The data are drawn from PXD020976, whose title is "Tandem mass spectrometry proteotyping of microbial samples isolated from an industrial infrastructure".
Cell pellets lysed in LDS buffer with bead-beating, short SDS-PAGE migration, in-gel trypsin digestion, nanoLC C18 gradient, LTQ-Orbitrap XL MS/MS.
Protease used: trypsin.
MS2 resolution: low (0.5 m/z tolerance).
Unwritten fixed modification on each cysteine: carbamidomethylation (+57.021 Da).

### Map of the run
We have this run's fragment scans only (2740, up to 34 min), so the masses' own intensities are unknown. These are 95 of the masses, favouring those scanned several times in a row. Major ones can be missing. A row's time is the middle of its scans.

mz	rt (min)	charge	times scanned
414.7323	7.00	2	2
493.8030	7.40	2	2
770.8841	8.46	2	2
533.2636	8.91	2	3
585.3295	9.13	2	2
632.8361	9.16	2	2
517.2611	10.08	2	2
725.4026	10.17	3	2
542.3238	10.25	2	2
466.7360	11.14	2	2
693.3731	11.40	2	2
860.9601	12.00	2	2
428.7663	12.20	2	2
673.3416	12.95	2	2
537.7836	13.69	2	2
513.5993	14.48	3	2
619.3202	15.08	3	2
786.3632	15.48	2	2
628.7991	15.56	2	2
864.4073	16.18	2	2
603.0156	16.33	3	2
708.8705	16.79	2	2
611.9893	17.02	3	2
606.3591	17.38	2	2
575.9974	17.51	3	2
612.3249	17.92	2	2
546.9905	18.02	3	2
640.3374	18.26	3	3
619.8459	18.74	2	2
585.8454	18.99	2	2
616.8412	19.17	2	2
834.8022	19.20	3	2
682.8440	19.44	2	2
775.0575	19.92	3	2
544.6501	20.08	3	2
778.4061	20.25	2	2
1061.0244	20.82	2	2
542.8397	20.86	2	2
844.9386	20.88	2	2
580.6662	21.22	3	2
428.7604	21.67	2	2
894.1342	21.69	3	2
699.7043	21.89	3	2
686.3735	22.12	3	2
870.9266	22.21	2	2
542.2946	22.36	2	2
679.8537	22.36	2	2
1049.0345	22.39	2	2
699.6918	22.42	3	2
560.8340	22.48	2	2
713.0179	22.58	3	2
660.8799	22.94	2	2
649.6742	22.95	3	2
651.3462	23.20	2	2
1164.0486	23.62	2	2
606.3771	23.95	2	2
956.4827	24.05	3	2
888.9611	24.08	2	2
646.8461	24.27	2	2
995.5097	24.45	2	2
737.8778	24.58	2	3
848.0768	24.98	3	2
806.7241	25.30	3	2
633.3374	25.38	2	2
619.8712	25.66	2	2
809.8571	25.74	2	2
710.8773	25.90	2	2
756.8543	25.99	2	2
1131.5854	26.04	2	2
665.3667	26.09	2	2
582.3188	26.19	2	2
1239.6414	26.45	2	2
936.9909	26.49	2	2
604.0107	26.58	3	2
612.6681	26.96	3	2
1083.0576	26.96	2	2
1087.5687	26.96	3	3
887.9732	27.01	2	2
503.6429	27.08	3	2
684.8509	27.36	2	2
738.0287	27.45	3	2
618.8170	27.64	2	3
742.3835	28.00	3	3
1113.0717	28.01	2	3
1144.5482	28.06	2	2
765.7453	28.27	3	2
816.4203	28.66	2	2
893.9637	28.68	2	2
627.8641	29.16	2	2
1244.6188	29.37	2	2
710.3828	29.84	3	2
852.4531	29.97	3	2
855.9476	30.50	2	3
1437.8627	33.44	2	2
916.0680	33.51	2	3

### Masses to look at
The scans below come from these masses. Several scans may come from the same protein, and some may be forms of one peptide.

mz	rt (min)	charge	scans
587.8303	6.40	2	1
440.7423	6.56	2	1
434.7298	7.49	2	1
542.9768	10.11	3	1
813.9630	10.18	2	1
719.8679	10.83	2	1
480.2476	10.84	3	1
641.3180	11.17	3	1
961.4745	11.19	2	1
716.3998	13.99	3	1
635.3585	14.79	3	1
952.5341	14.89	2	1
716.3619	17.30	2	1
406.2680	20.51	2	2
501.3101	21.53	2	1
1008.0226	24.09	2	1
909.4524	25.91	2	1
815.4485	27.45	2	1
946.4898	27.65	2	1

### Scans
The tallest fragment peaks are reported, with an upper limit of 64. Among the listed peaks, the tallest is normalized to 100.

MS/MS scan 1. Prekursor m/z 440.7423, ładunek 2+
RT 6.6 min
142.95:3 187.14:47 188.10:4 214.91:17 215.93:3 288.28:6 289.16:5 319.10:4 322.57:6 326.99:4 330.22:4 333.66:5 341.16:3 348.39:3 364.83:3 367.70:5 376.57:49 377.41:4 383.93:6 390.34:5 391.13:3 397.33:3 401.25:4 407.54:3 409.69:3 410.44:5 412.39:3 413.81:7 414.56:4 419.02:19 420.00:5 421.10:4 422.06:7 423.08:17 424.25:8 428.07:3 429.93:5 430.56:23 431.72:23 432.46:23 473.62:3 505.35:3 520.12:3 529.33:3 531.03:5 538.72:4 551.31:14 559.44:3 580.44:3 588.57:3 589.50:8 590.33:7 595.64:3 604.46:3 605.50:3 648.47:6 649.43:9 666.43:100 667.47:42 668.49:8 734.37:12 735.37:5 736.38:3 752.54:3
Peak assignments:
ion	m/z
y5	666.43
a2	187.14
y5 iso1	667.47
b2	214.91
y4	551.31
b6	734.37
y5-NH3	649.43
b6 iso1	735.37
b3	330.22
Top hit: TLDEFKK
Estimated probability: 0.70
Protein: Apurinic-apyrimidinic endonuclease 1 (LEL_03427, A0A168J2S6, Akanthomyces lecanii), if the peptide is right

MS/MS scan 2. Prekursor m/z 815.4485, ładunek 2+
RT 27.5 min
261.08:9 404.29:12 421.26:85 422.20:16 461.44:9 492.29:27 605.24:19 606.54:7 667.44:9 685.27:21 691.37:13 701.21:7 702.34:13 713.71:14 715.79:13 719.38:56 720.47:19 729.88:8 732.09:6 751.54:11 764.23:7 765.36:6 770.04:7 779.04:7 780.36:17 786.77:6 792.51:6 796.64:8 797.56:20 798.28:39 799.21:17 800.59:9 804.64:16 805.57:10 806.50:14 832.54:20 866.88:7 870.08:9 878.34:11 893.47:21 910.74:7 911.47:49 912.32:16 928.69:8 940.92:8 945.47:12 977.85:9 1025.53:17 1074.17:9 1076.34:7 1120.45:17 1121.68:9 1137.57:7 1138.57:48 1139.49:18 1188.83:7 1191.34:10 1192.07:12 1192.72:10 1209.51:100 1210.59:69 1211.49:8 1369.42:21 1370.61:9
Peak assignments:
ion	m/z
b11	1209.51
y3	421.26
b11 iso1	1210.59
y6	719.38
b8	911.47
b10	1138.57
b7	798.28
y4	492.29
b8-H2O	893.47
b6	685.27
y7	832.54
y6 iso1	720.47
y5	605.24
b10 iso1	1139.49
b7-H2O	780.36
b10-H2O	1120.45
b9	1025.53
b7 iso1	799.21
b8 iso1	912.32
y3 iso1	422.20
precursor-H2O++	806.50
y6-NH3	702.34
y8	945.47
b11-NH3	1192.72
y2	261.08
b6-H2O	667.44
y6-H2O	701.21
Top hit: LETVLELINIACNK
Estimated probability: 0.99
Protein: Serine hydroxymethyltransferase (LEL_01586, A0A168KRC8, Akanthomyces lecanii)

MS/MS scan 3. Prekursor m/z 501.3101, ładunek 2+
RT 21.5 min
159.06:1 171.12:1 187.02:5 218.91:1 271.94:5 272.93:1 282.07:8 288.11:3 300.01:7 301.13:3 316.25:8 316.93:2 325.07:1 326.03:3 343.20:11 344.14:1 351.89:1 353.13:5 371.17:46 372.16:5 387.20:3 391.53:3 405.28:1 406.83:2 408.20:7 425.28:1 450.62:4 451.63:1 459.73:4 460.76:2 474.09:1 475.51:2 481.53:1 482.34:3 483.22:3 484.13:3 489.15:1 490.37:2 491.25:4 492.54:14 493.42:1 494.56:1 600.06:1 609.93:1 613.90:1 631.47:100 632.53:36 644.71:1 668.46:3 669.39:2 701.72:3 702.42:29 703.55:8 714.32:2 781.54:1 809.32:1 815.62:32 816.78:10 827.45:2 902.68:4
Peak assignments:
ion	m/z
y5	631.47
b4	371.17
y5 iso1	632.53
y7	815.62
y6	702.42
precursor-H2O++	492.54
y7 iso1	816.78
y5++	316.25
y6 iso1	703.55
b3-H2O	282.07
y7++	408.20
b3	300.01
b4 iso1	372.16
b2	187.02
b4-H2O	353.13
y8	902.68
y3	387.20
y2	288.11
b7	714.32
Top hit: VSLAPFVLR
Estimated probability: 0.99
Protein: Cytochrome b-c1 complex subunit 7 (LEL_03913, A0A168JH49, Akanthomyces lecanii)

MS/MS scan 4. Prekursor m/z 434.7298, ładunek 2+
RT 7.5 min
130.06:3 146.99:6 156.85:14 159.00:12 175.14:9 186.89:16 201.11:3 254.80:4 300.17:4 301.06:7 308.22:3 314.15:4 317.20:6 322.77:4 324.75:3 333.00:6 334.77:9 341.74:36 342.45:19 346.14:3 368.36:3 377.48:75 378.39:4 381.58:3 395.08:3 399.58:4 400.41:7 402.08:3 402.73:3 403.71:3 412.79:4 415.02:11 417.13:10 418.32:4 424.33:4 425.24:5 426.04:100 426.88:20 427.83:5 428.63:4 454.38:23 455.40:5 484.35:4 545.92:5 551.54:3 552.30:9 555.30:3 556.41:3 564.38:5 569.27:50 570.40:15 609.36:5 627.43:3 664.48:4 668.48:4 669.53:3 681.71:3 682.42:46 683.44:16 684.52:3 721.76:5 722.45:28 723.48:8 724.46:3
Peak assignments:
ion	m/z
precursor-H2O++	426.04
y7++	377.48
y5	569.27
y6	682.42
y6++	341.74
b7	722.45
y4	454.38
b2	186.89
y6 iso1	683.44
y5 iso1	570.40
a2	159.00
b4	415.02
b5	552.30
b7 iso1	723.48
y1	146.99
y3	317.20
y4 iso1	455.40
b6	609.36
y1-NH3	130.06
Top hit: DALDHGIK
Estimated probability: 0.99
Protein: Aconitate hydratase, mitochondrial (LEL_01456, A0A168KMZ8, Akanthomyces lecanii)

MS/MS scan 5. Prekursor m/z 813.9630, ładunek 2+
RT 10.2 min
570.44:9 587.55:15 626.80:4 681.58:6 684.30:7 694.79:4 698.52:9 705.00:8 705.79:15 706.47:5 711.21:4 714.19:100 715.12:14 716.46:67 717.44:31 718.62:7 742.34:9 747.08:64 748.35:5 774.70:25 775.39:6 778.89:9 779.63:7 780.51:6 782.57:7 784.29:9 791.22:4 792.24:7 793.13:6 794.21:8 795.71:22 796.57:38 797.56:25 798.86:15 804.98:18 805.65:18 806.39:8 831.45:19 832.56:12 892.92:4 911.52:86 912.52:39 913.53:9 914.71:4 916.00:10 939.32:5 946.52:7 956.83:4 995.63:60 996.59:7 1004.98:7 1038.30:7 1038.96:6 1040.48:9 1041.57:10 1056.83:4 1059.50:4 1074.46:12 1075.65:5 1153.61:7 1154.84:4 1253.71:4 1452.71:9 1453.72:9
Peak assignments:
ion	m/z
y12++	714.19
b8	911.52
y6	716.46
b8 iso1	912.52
b7	796.57
y6 iso1	717.44
b7 iso1	797.56
y7	831.45
precursor-H2O++	804.98
y5	587.55
y9	1074.46
y7 iso1	832.56
b13	1452.71
b13 iso1	1453.72
y6-H2O	698.52
b9	1040.48
y5-NH3 or b10++	570.44
y12-H2O++	705.00
y8	946.52
b6	681.58
y9 iso1	1075.65
Top hit: SIPVRKDDEVTIVR
Estimated probability: 0.99
Protein: 60S ribosomal protein L26 (LEL_08357, A0A168F7I5, Akanthomyces lecanii)

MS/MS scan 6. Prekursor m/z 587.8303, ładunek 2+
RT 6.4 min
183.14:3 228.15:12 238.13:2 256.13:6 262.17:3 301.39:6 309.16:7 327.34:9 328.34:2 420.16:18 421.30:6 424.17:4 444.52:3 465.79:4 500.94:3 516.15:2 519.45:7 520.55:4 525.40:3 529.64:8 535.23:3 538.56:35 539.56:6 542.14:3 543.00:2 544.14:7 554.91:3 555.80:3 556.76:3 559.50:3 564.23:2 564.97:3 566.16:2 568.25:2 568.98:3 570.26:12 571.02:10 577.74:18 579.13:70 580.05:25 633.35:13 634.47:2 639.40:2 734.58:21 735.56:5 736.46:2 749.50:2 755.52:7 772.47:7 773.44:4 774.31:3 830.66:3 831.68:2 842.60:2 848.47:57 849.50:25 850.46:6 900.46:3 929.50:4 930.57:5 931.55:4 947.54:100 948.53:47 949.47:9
Peak assignments:
ion	m/z
y9	947.54
precursor-H2O++	579.13
y8	848.47
y9 iso1	948.53
y10++	538.56
y8 iso1	849.50
y7	734.58
y4	420.16
y6	633.35
b2	228.15
b3	327.34
b7	755.52
y5	519.45
y4 iso1	421.30
y9-NH3	930.57
y7 iso1	735.56
b4-NH3	424.17
y9-H2O	929.50
y2	262.17
b5-NH3	525.40
b8	842.60
y6 iso1	634.47
b6-NH3	639.40
Top hit: VKVNTNVSASR
Estimated probability: 0.99
Protein: 60S ribosomal protein L26 (LEL_08357, A0A168F7I5, Akanthomyces lecanii)

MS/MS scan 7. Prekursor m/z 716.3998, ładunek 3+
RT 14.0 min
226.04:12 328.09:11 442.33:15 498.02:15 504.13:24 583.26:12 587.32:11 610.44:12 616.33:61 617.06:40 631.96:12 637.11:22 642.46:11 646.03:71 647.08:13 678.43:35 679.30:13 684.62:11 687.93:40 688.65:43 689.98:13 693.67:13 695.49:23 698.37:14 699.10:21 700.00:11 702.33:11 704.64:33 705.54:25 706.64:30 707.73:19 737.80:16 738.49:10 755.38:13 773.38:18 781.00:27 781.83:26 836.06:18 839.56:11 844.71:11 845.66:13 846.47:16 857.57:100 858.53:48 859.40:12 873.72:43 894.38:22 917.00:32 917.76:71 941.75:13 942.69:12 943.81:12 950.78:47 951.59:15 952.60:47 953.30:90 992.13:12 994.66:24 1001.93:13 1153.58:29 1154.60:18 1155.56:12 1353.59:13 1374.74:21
Peak assignments:
ion	m/z
y8	857.57
b13++	646.03
y8 iso1	858.53
y19++	952.60
b19++	950.78
y17++	873.72
y13++	687.93
y20+++	678.43
y18++	917.00
b12	1153.58
y15++	781.00
y9	994.66
b13-H2O++	637.11
b18++	894.38
y13	1374.74
b8	773.38
b12 iso1	1154.60
y14++ or b15++	737.80
y9++	498.02
y4-H2O or b5-NH3	442.33
b8-H2O	755.38
b19-H2O++	941.75
b20-H2O++	992.13
y8-H2O	839.56
b6	587.32
b17++	844.71
Top hit: DKASGQSVPLGIHPSNVVITK
Estimated probability: 0.99
Protein: 60S ribosomal protein L26 (LEL_08357, A0A168F7I5, Akanthomyces lecanii)

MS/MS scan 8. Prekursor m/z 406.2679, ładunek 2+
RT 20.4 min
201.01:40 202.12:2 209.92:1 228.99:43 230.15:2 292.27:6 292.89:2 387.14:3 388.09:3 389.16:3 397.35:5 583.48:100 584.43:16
Peak assignments:
ion	m/z
y5	583.48
b2	228.99
a2	201.01
y5 iso1	584.43
y5++	292.27
precursor-H2O++	397.35
Top hit: DIPILIK
Estimated probability: 0.60
Protein: Aconitate hydratase, mitochondrial (LEL_01456, A0A168KMZ8, Akanthomyces lecanii), if the peptide is right

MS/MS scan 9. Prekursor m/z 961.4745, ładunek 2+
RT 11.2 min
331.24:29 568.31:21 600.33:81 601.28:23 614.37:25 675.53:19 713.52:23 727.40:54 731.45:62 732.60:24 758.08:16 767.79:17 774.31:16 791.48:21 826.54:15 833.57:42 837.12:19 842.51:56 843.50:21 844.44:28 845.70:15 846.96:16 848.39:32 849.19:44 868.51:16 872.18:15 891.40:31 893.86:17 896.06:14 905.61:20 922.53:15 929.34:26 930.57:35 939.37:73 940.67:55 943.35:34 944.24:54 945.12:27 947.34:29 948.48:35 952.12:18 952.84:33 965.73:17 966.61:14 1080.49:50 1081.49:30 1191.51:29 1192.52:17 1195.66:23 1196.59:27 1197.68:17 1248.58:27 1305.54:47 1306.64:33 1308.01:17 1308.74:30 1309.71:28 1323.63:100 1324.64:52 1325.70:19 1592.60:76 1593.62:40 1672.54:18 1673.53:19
Peak assignments:
ion	m/z
y6	731.45
b7	842.51
b6	727.40
y9	1080.49
precursor-H2O++	952.84
y14++	848.39
y9 iso1	1081.49
y11	1308.74
b10	1191.51
y11 iso1	1309.71
b11	1248.58
b5	614.37
y6 iso1	732.60
y6-H2O	713.52
y10	1195.66
b7 iso1	843.50
b10 iso1	1192.52
y8	965.73
y13-H2O++	758.08
y7	868.51
Top hit: ILYSHLDDPHGQEIER
Estimated probability: 0.99
Protein: Aconitate hydratase, mitochondrial (LEL_01456, A0A168KMZ8, Akanthomyces lecanii)

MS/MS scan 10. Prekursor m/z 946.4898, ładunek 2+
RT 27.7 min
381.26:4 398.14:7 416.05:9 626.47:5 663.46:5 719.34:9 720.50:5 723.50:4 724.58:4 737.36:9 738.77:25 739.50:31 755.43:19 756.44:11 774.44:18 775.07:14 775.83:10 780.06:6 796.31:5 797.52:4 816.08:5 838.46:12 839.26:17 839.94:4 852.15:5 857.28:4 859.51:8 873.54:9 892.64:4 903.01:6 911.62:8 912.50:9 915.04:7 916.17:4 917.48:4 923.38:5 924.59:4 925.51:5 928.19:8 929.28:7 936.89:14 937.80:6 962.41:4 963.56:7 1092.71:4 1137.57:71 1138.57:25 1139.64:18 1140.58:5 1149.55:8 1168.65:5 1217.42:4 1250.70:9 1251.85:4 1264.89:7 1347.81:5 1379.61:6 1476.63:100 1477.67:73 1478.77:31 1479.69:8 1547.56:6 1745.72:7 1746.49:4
Peak assignments:
ion	m/z
y12	1476.63
y12 iso1	1477.67
y9	1137.57
y9 iso1	1138.57
y12++	738.77
b8	755.43
y13++	774.44
b8 iso1	756.44
b5	416.05
b8-H2O	737.36
y10	1250.70
y15++	859.51
y7	911.62
b5-H2O	398.14
b10-H2O	963.56
b16	1745.72
y11	1379.61
y16++	903.01
y6	796.31
y10 iso1	1251.85
Top hit: SSGLAPELPEDLYM[Oxidation]LIK
Estimated probability: 0.99
Protein: Splicing factor u2af large subunit (LEL_04980, A0A168HRZ7, Akanthomyces lecanii)

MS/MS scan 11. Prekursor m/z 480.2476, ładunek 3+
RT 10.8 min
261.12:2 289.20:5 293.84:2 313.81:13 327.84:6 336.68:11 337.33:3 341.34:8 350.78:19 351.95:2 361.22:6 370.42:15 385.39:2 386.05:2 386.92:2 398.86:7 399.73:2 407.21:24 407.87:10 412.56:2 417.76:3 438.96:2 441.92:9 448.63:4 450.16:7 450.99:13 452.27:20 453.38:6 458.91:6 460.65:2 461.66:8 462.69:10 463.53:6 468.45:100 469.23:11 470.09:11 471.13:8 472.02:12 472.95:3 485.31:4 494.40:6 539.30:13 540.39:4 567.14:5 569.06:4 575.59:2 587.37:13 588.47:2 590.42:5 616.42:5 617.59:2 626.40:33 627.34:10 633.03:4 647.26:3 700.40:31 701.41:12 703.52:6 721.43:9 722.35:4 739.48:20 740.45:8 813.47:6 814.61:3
Peak assignments:
ion	m/z
y5	626.40
b7	700.40
b8++	407.21
y6	739.48
y3	452.27
b7++	350.78
y6++	370.42
b6	587.37
y4	539.30
b9++	450.99
y5++	313.81
b7 iso1	701.41
y6-H2O	721.43
b9-H2O++	441.92
y6 iso1	740.45
b8	813.47
b10++	494.40
y3 iso1	453.38
y2	289.20
y6-H2O iso1	722.35
y4 iso1	540.39
b8 iso1	814.61
b6 iso1	588.47
Top hit: KGEANSILSSYNR
Estimated probability: 0.99
Protein: Aconitate hydratase, mitochondrial (LEL_01456, A0A168KMZ8, Akanthomyces lecanii)

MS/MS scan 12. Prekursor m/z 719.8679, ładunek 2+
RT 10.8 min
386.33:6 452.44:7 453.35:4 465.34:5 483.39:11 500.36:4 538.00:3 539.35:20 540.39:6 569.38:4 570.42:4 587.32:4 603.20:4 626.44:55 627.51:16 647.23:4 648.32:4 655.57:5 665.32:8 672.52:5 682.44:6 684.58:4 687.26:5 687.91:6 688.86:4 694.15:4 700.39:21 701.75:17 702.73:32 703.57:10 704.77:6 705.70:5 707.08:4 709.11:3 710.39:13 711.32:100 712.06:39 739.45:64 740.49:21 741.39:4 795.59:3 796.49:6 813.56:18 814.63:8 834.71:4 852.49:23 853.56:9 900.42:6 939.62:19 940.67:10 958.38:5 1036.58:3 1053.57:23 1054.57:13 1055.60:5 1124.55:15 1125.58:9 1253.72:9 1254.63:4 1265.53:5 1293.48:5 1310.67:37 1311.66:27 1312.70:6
The same neutral mass as scan 11, in a different charge state and at about the same time. Shared peaks include scan 11's b6, b7, b8, y3, y4, y5 and y6.
Peak assignments:
ion	m/z
precursor-H2O++	711.32
y6	739.45
y5	626.44
y12	1310.67
y12 iso1	1311.66
y7	852.49
y9	1053.57
b7	700.39
y6 iso1	740.49
y4	539.35
y8	939.62
b8	813.56
y10	1124.55
y9 iso1	1054.57
b5-NH3	483.39
y8 iso1	940.67
y11	1253.72
y10 iso1	1125.58
y7 iso1	853.56
b8 iso1	814.63
y3	452.44
b4	386.33
b8-NH3	796.49
b9	900.42
y4 iso1	540.39
b7-H2O	682.44
a7	672.52
b5	500.36
b6	587.32
b6-NH3	570.42
b6-H2O	569.38
y11 iso1	1254.63
y9-NH3	1036.58
b8-H2O	795.59
Top hit: KGEANSILSSYNR
Estimated probability: 0.99
Protein: Aconitate hydratase, mitochondrial (LEL_01456, A0A168KMZ8, Akanthomyces lecanii)

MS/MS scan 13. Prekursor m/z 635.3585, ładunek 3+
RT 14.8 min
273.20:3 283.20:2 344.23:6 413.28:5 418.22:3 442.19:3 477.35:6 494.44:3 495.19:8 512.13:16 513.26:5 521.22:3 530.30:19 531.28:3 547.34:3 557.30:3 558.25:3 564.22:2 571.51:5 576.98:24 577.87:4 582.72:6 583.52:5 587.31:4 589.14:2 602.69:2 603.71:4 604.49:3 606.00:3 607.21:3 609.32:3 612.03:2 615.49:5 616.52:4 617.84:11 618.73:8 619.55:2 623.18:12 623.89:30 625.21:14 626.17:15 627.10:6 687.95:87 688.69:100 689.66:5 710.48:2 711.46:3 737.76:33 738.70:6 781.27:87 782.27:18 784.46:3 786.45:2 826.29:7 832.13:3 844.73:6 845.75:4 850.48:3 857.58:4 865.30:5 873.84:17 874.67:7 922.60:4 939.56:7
Compared with scan 7, this peptide measures about 243.12 Da lighter. The peaks in common include that scan's y8, y13++, y15++ and y17++. Shifted by that mass: scan 7's b8 to 530.30 (b6 here).
Peak assignments:
ion	m/z
y15++	781.27
y13++	687.95
y14++	737.76
b6	530.30
y17++	873.84
b6-H2O	512.13
y8	857.58
b6 iso1	531.28
Top hit: ASGQSVPLGIHPSNVVITK
Estimated probability: 0.99
Protein: 60S ribosomal protein L26 (LEL_08357, A0A168F7I5, Akanthomyces lecanii)

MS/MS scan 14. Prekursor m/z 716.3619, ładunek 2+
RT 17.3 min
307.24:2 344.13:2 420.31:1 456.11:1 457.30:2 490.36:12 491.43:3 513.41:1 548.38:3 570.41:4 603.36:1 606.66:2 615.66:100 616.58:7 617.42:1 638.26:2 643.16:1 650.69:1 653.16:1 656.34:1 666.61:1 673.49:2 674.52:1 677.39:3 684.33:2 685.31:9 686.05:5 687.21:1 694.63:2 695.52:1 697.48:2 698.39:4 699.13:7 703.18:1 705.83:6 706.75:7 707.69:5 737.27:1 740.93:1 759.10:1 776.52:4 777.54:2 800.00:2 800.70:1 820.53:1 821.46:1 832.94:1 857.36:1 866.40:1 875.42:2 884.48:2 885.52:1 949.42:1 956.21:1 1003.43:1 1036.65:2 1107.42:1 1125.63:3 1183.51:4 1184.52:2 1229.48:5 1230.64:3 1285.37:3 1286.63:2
Peak assignments:
ion	m/z
y10++	615.66
y6	776.52
y5	677.39
y4	548.38
b10	1125.63
b6-H2O	638.26
y2	307.24
y6 iso1	777.54
Top hit: TTPEQVVEQICK
Estimated probability: 0.99
Protein: Splicing factor u2af large subunit (LEL_04980, A0A168HRZ7, Akanthomyces lecanii)

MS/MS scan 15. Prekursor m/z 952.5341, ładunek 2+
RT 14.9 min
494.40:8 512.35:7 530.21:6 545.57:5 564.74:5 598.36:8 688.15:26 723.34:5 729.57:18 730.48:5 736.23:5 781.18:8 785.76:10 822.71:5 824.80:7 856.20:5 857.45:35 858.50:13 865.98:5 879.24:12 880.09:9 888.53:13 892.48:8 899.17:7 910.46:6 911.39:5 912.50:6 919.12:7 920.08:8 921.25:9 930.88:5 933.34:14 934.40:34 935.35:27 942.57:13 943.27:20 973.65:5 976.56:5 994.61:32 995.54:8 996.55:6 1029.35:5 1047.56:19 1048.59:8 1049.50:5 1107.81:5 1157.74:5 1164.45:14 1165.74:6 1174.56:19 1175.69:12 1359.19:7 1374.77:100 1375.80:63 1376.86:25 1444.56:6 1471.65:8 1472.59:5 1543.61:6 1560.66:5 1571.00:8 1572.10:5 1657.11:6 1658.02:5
Same neutral mass as scan 13, in a different charge state and at about the same time. Shared peaks include scan 13's b6, y8 and y13++.
Peak assignments:
ion	m/z
y13	1374.77
y13 iso1	1375.80
y8	857.45
y9	994.61
y13++	688.15
precursor-H2O++	943.27
b11	1047.56
y11	1164.45
y8 iso1	858.50
b10-H2O	892.48
y9 iso1	995.54
b11 iso1	1048.59
b6-H2O	512.35
b10	910.46
b6	530.21
b8-NH3	723.34
y9-H2O	976.56
b10 iso1	911.39
Top hit: ASGQSVPLGIHPSNVVITK
Estimated probability: 0.99
Protein: 60S ribosomal protein L26 (LEL_08357, A0A168F7I5, Akanthomyces lecanii)

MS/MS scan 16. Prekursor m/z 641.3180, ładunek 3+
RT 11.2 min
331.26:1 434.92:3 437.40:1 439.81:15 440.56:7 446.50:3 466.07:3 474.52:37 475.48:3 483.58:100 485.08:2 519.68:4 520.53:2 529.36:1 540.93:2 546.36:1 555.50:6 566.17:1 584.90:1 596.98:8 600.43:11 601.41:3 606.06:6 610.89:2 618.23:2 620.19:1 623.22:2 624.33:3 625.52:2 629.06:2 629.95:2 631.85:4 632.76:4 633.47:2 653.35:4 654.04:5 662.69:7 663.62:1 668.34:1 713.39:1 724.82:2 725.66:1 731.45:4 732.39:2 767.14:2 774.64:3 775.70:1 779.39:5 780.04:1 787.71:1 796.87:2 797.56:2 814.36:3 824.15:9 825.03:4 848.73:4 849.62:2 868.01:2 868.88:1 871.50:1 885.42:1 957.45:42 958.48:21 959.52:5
Peak assignments:
ion	m/z
y8++	483.58
b8	957.45
y8-H2O++	474.52
b8 iso1	958.48
y6	731.45
y6 iso1	732.39
Top hit: ILYSHLDDPHGQEIER
Estimated probability: 0.90
Protein: Aconitate hydratase, mitochondrial (LEL_01456, A0A168KMZ8, Akanthomyces lecanii)

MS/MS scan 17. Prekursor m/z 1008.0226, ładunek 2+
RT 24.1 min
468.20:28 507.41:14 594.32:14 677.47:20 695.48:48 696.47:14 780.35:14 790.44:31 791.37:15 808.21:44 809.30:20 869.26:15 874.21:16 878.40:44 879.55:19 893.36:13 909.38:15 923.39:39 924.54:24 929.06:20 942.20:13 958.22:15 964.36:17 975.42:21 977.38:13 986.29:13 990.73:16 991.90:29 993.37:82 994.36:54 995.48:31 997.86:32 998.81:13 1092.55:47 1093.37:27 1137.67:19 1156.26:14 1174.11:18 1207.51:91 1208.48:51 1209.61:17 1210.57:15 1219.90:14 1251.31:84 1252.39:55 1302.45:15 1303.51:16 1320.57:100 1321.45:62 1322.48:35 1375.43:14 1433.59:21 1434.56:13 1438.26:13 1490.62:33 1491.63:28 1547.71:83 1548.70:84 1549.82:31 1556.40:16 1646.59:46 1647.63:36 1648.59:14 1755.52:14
Peak assignments:
ion	m/z
y11	1320.57
y10	1207.51
y14 iso1	1548.70
y14	1547.71
y8	993.37
y11 iso1	1321.45
y8 iso1	994.36
y10 iso1	1208.48
b8	695.48
y9	1092.55
y15	1646.59
y7	878.40
b10	923.39
y15 iso1	1647.63
y13	1490.62
b9-H2O	790.44
b5	468.20
y13 iso1	1491.63
y9 iso1	1093.37
b10 iso1	924.54
y12	1433.59
y8-H2O	975.42
b8-H2O	677.47
y7 iso1	879.55
b12	1137.67
y11-NH3	1303.51
y17++	909.38
b9-H2O iso1	791.37
b8 iso1	696.47
y12 iso1	1434.56
Top hit: TPAVVGGLLDVDCEESIIK
Estimated probability: 0.99
Protein: Clathrin heavy chain (LEL_03562, A0A168J6V6, Akanthomyces lecanii)

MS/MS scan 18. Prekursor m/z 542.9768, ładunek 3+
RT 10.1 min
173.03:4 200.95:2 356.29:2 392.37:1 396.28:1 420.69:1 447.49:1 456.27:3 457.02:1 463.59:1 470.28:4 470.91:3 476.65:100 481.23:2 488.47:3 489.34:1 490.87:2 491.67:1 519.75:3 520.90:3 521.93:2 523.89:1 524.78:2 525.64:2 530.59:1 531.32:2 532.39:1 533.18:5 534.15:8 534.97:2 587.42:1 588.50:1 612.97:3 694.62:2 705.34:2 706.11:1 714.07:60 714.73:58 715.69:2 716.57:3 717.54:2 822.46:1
Peak assignments:
ion	m/z
y12+++	476.65
y12++	714.07
y4	488.47
b8++	456.27
y6	716.57
y4 iso1	489.34
Top hit: SIPVRKDDEVTIVR
Estimated probability: 0.90
Protein: 60S ribosomal protein L26 (LEL_08357, A0A168F7I5, Akanthomyces lecanii)

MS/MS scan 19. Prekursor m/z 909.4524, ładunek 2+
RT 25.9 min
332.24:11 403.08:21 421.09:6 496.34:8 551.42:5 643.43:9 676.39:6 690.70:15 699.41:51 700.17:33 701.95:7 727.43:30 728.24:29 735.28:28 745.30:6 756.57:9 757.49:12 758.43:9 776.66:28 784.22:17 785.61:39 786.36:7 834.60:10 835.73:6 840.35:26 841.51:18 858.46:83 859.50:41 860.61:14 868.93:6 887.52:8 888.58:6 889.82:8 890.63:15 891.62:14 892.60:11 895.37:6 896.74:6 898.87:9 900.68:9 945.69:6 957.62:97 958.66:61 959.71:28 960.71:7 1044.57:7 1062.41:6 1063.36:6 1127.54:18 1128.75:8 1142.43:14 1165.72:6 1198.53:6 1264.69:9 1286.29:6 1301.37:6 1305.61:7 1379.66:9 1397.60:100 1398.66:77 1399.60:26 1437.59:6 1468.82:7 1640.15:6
Peak assignments:
ion	m/z
y13	1397.60
y13 iso1	1398.66
y13++	699.41
y15++	785.61
y15-H2O++	776.66
y14++ or a8	735.28
b4-H2O	403.08
y10	1142.43
b3-H2O	332.24
b9	834.60
y6	756.57
y13-H2O	1379.66
y5	643.43
precursor-H2O++	900.68
y4	496.34
b11-H2O	1044.57
y14	1468.82
b13-NH3	1305.61
b8-H2O	745.30
b7	676.39
b4	421.09
b11	1062.41
b9 iso1	835.73
b14	1437.59
Top hit: TFTAPGTSADILFDFSK
Estimated probability: 0.99
Protein: Glucose-6-phosphate isomerase (LEL_06263, A0A168GJX2, Akanthomyces lecanii)

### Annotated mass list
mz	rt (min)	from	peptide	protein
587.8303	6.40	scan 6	VKVNTNVSASR	60S ribosomal protein L26 (A0A168F7I5)
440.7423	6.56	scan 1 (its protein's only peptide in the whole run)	TLDEFKK (uncertain)	Apurinic-apyrimidinic endonuclease 1 (A0A168J2S6), if the peptide is right (rests on one peptide)
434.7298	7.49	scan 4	DALDHGIK	Aconitate hydratase, mitochondrial (A0A168KMZ8)
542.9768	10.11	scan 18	SIPVRKDDEVTIVR	60S ribosomal protein L26 (A0A168F7I5)
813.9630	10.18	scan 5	SIPVRKDDEVTIVR	60S ribosomal protein L26 (A0A168F7I5)
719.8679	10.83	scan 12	KGEANSILSSYNR	Aconitate hydratase, mitochondrial (A0A168KMZ8)
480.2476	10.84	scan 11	KGEANSILSSYNR	Aconitate hydratase, mitochondrial (A0A168KMZ8)
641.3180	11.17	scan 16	ILYSHLDDPHGQEIER	Aconitate hydratase, mitochondrial (A0A168KMZ8)
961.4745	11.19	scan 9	ILYSHLDDPHGQEIER	Aconitate hydratase, mitochondrial (A0A168KMZ8)
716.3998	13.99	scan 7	DKASGQSVPLGIHPSNVVITK	60S ribosomal protein L26 (A0A168F7I5)
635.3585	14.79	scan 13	ASGQSVPLGIHPSNVVITK	60S ribosomal protein L26 (A0A168F7I5)
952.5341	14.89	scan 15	ASGQSVPLGIHPSNVVITK	60S ribosomal protein L26 (A0A168F7I5)
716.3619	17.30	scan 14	TTPEQVVEQICK	Splicing factor u2af large subunit (A0A168HRZ7)
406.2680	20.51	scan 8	DIPILIK (uncertain)	Aconitate hydratase, mitochondrial (A0A168KMZ8), if the peptide is right
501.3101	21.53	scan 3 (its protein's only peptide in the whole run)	VSLAPFVLR	Cytochrome b-c1 complex subunit 7 (A0A168JH49) (rests on one peptide)
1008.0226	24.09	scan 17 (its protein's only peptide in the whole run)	TPAVVGGLLDVDCEESIIK	Clathrin heavy chain (A0A168J6V6) (rests on one peptide)
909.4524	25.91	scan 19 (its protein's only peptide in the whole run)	TFTAPGTSADILFDFSK	Glucose-6-phosphate isomerase (A0A168GJX2) (rests on one peptide)
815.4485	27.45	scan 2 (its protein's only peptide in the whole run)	LETVLELINIACNK	Serine hydroxymethyltransferase (A0A168KRC8) (rests on one peptide)
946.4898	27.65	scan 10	SSGLAPELPEDLYM[Oxidation]LIK	Splicing factor u2af large subunit (A0A168HRZ7)

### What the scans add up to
- Scans 4, 9, 11, 12 and 16: 3 peptides of Aconitate hydratase, mitochondrial (LEL_01456, A0A168KMZ8, Akanthomyces lecanii). These scans cover residues 76-91, 409-416 and 469-481 of its 786 residues. Scan 8 may belong here too.
- Scans 5, 6, 7, 13, 15 and 18: 4 peptides of 60S ribosomal protein L26 (LEL_08357, A0A168F7I5, Akanthomyces lecanii). These scans cover residues 2-12, 47-60 and 88-108 of its 136 residues.
- Scans 10 and 14: 2 peptides of Splicing factor u2af large subunit (LEL_04980, A0A168HRZ7, Akanthomyces lecanii). These scans cover residues 683-694 and 732-748 of its 806 residues.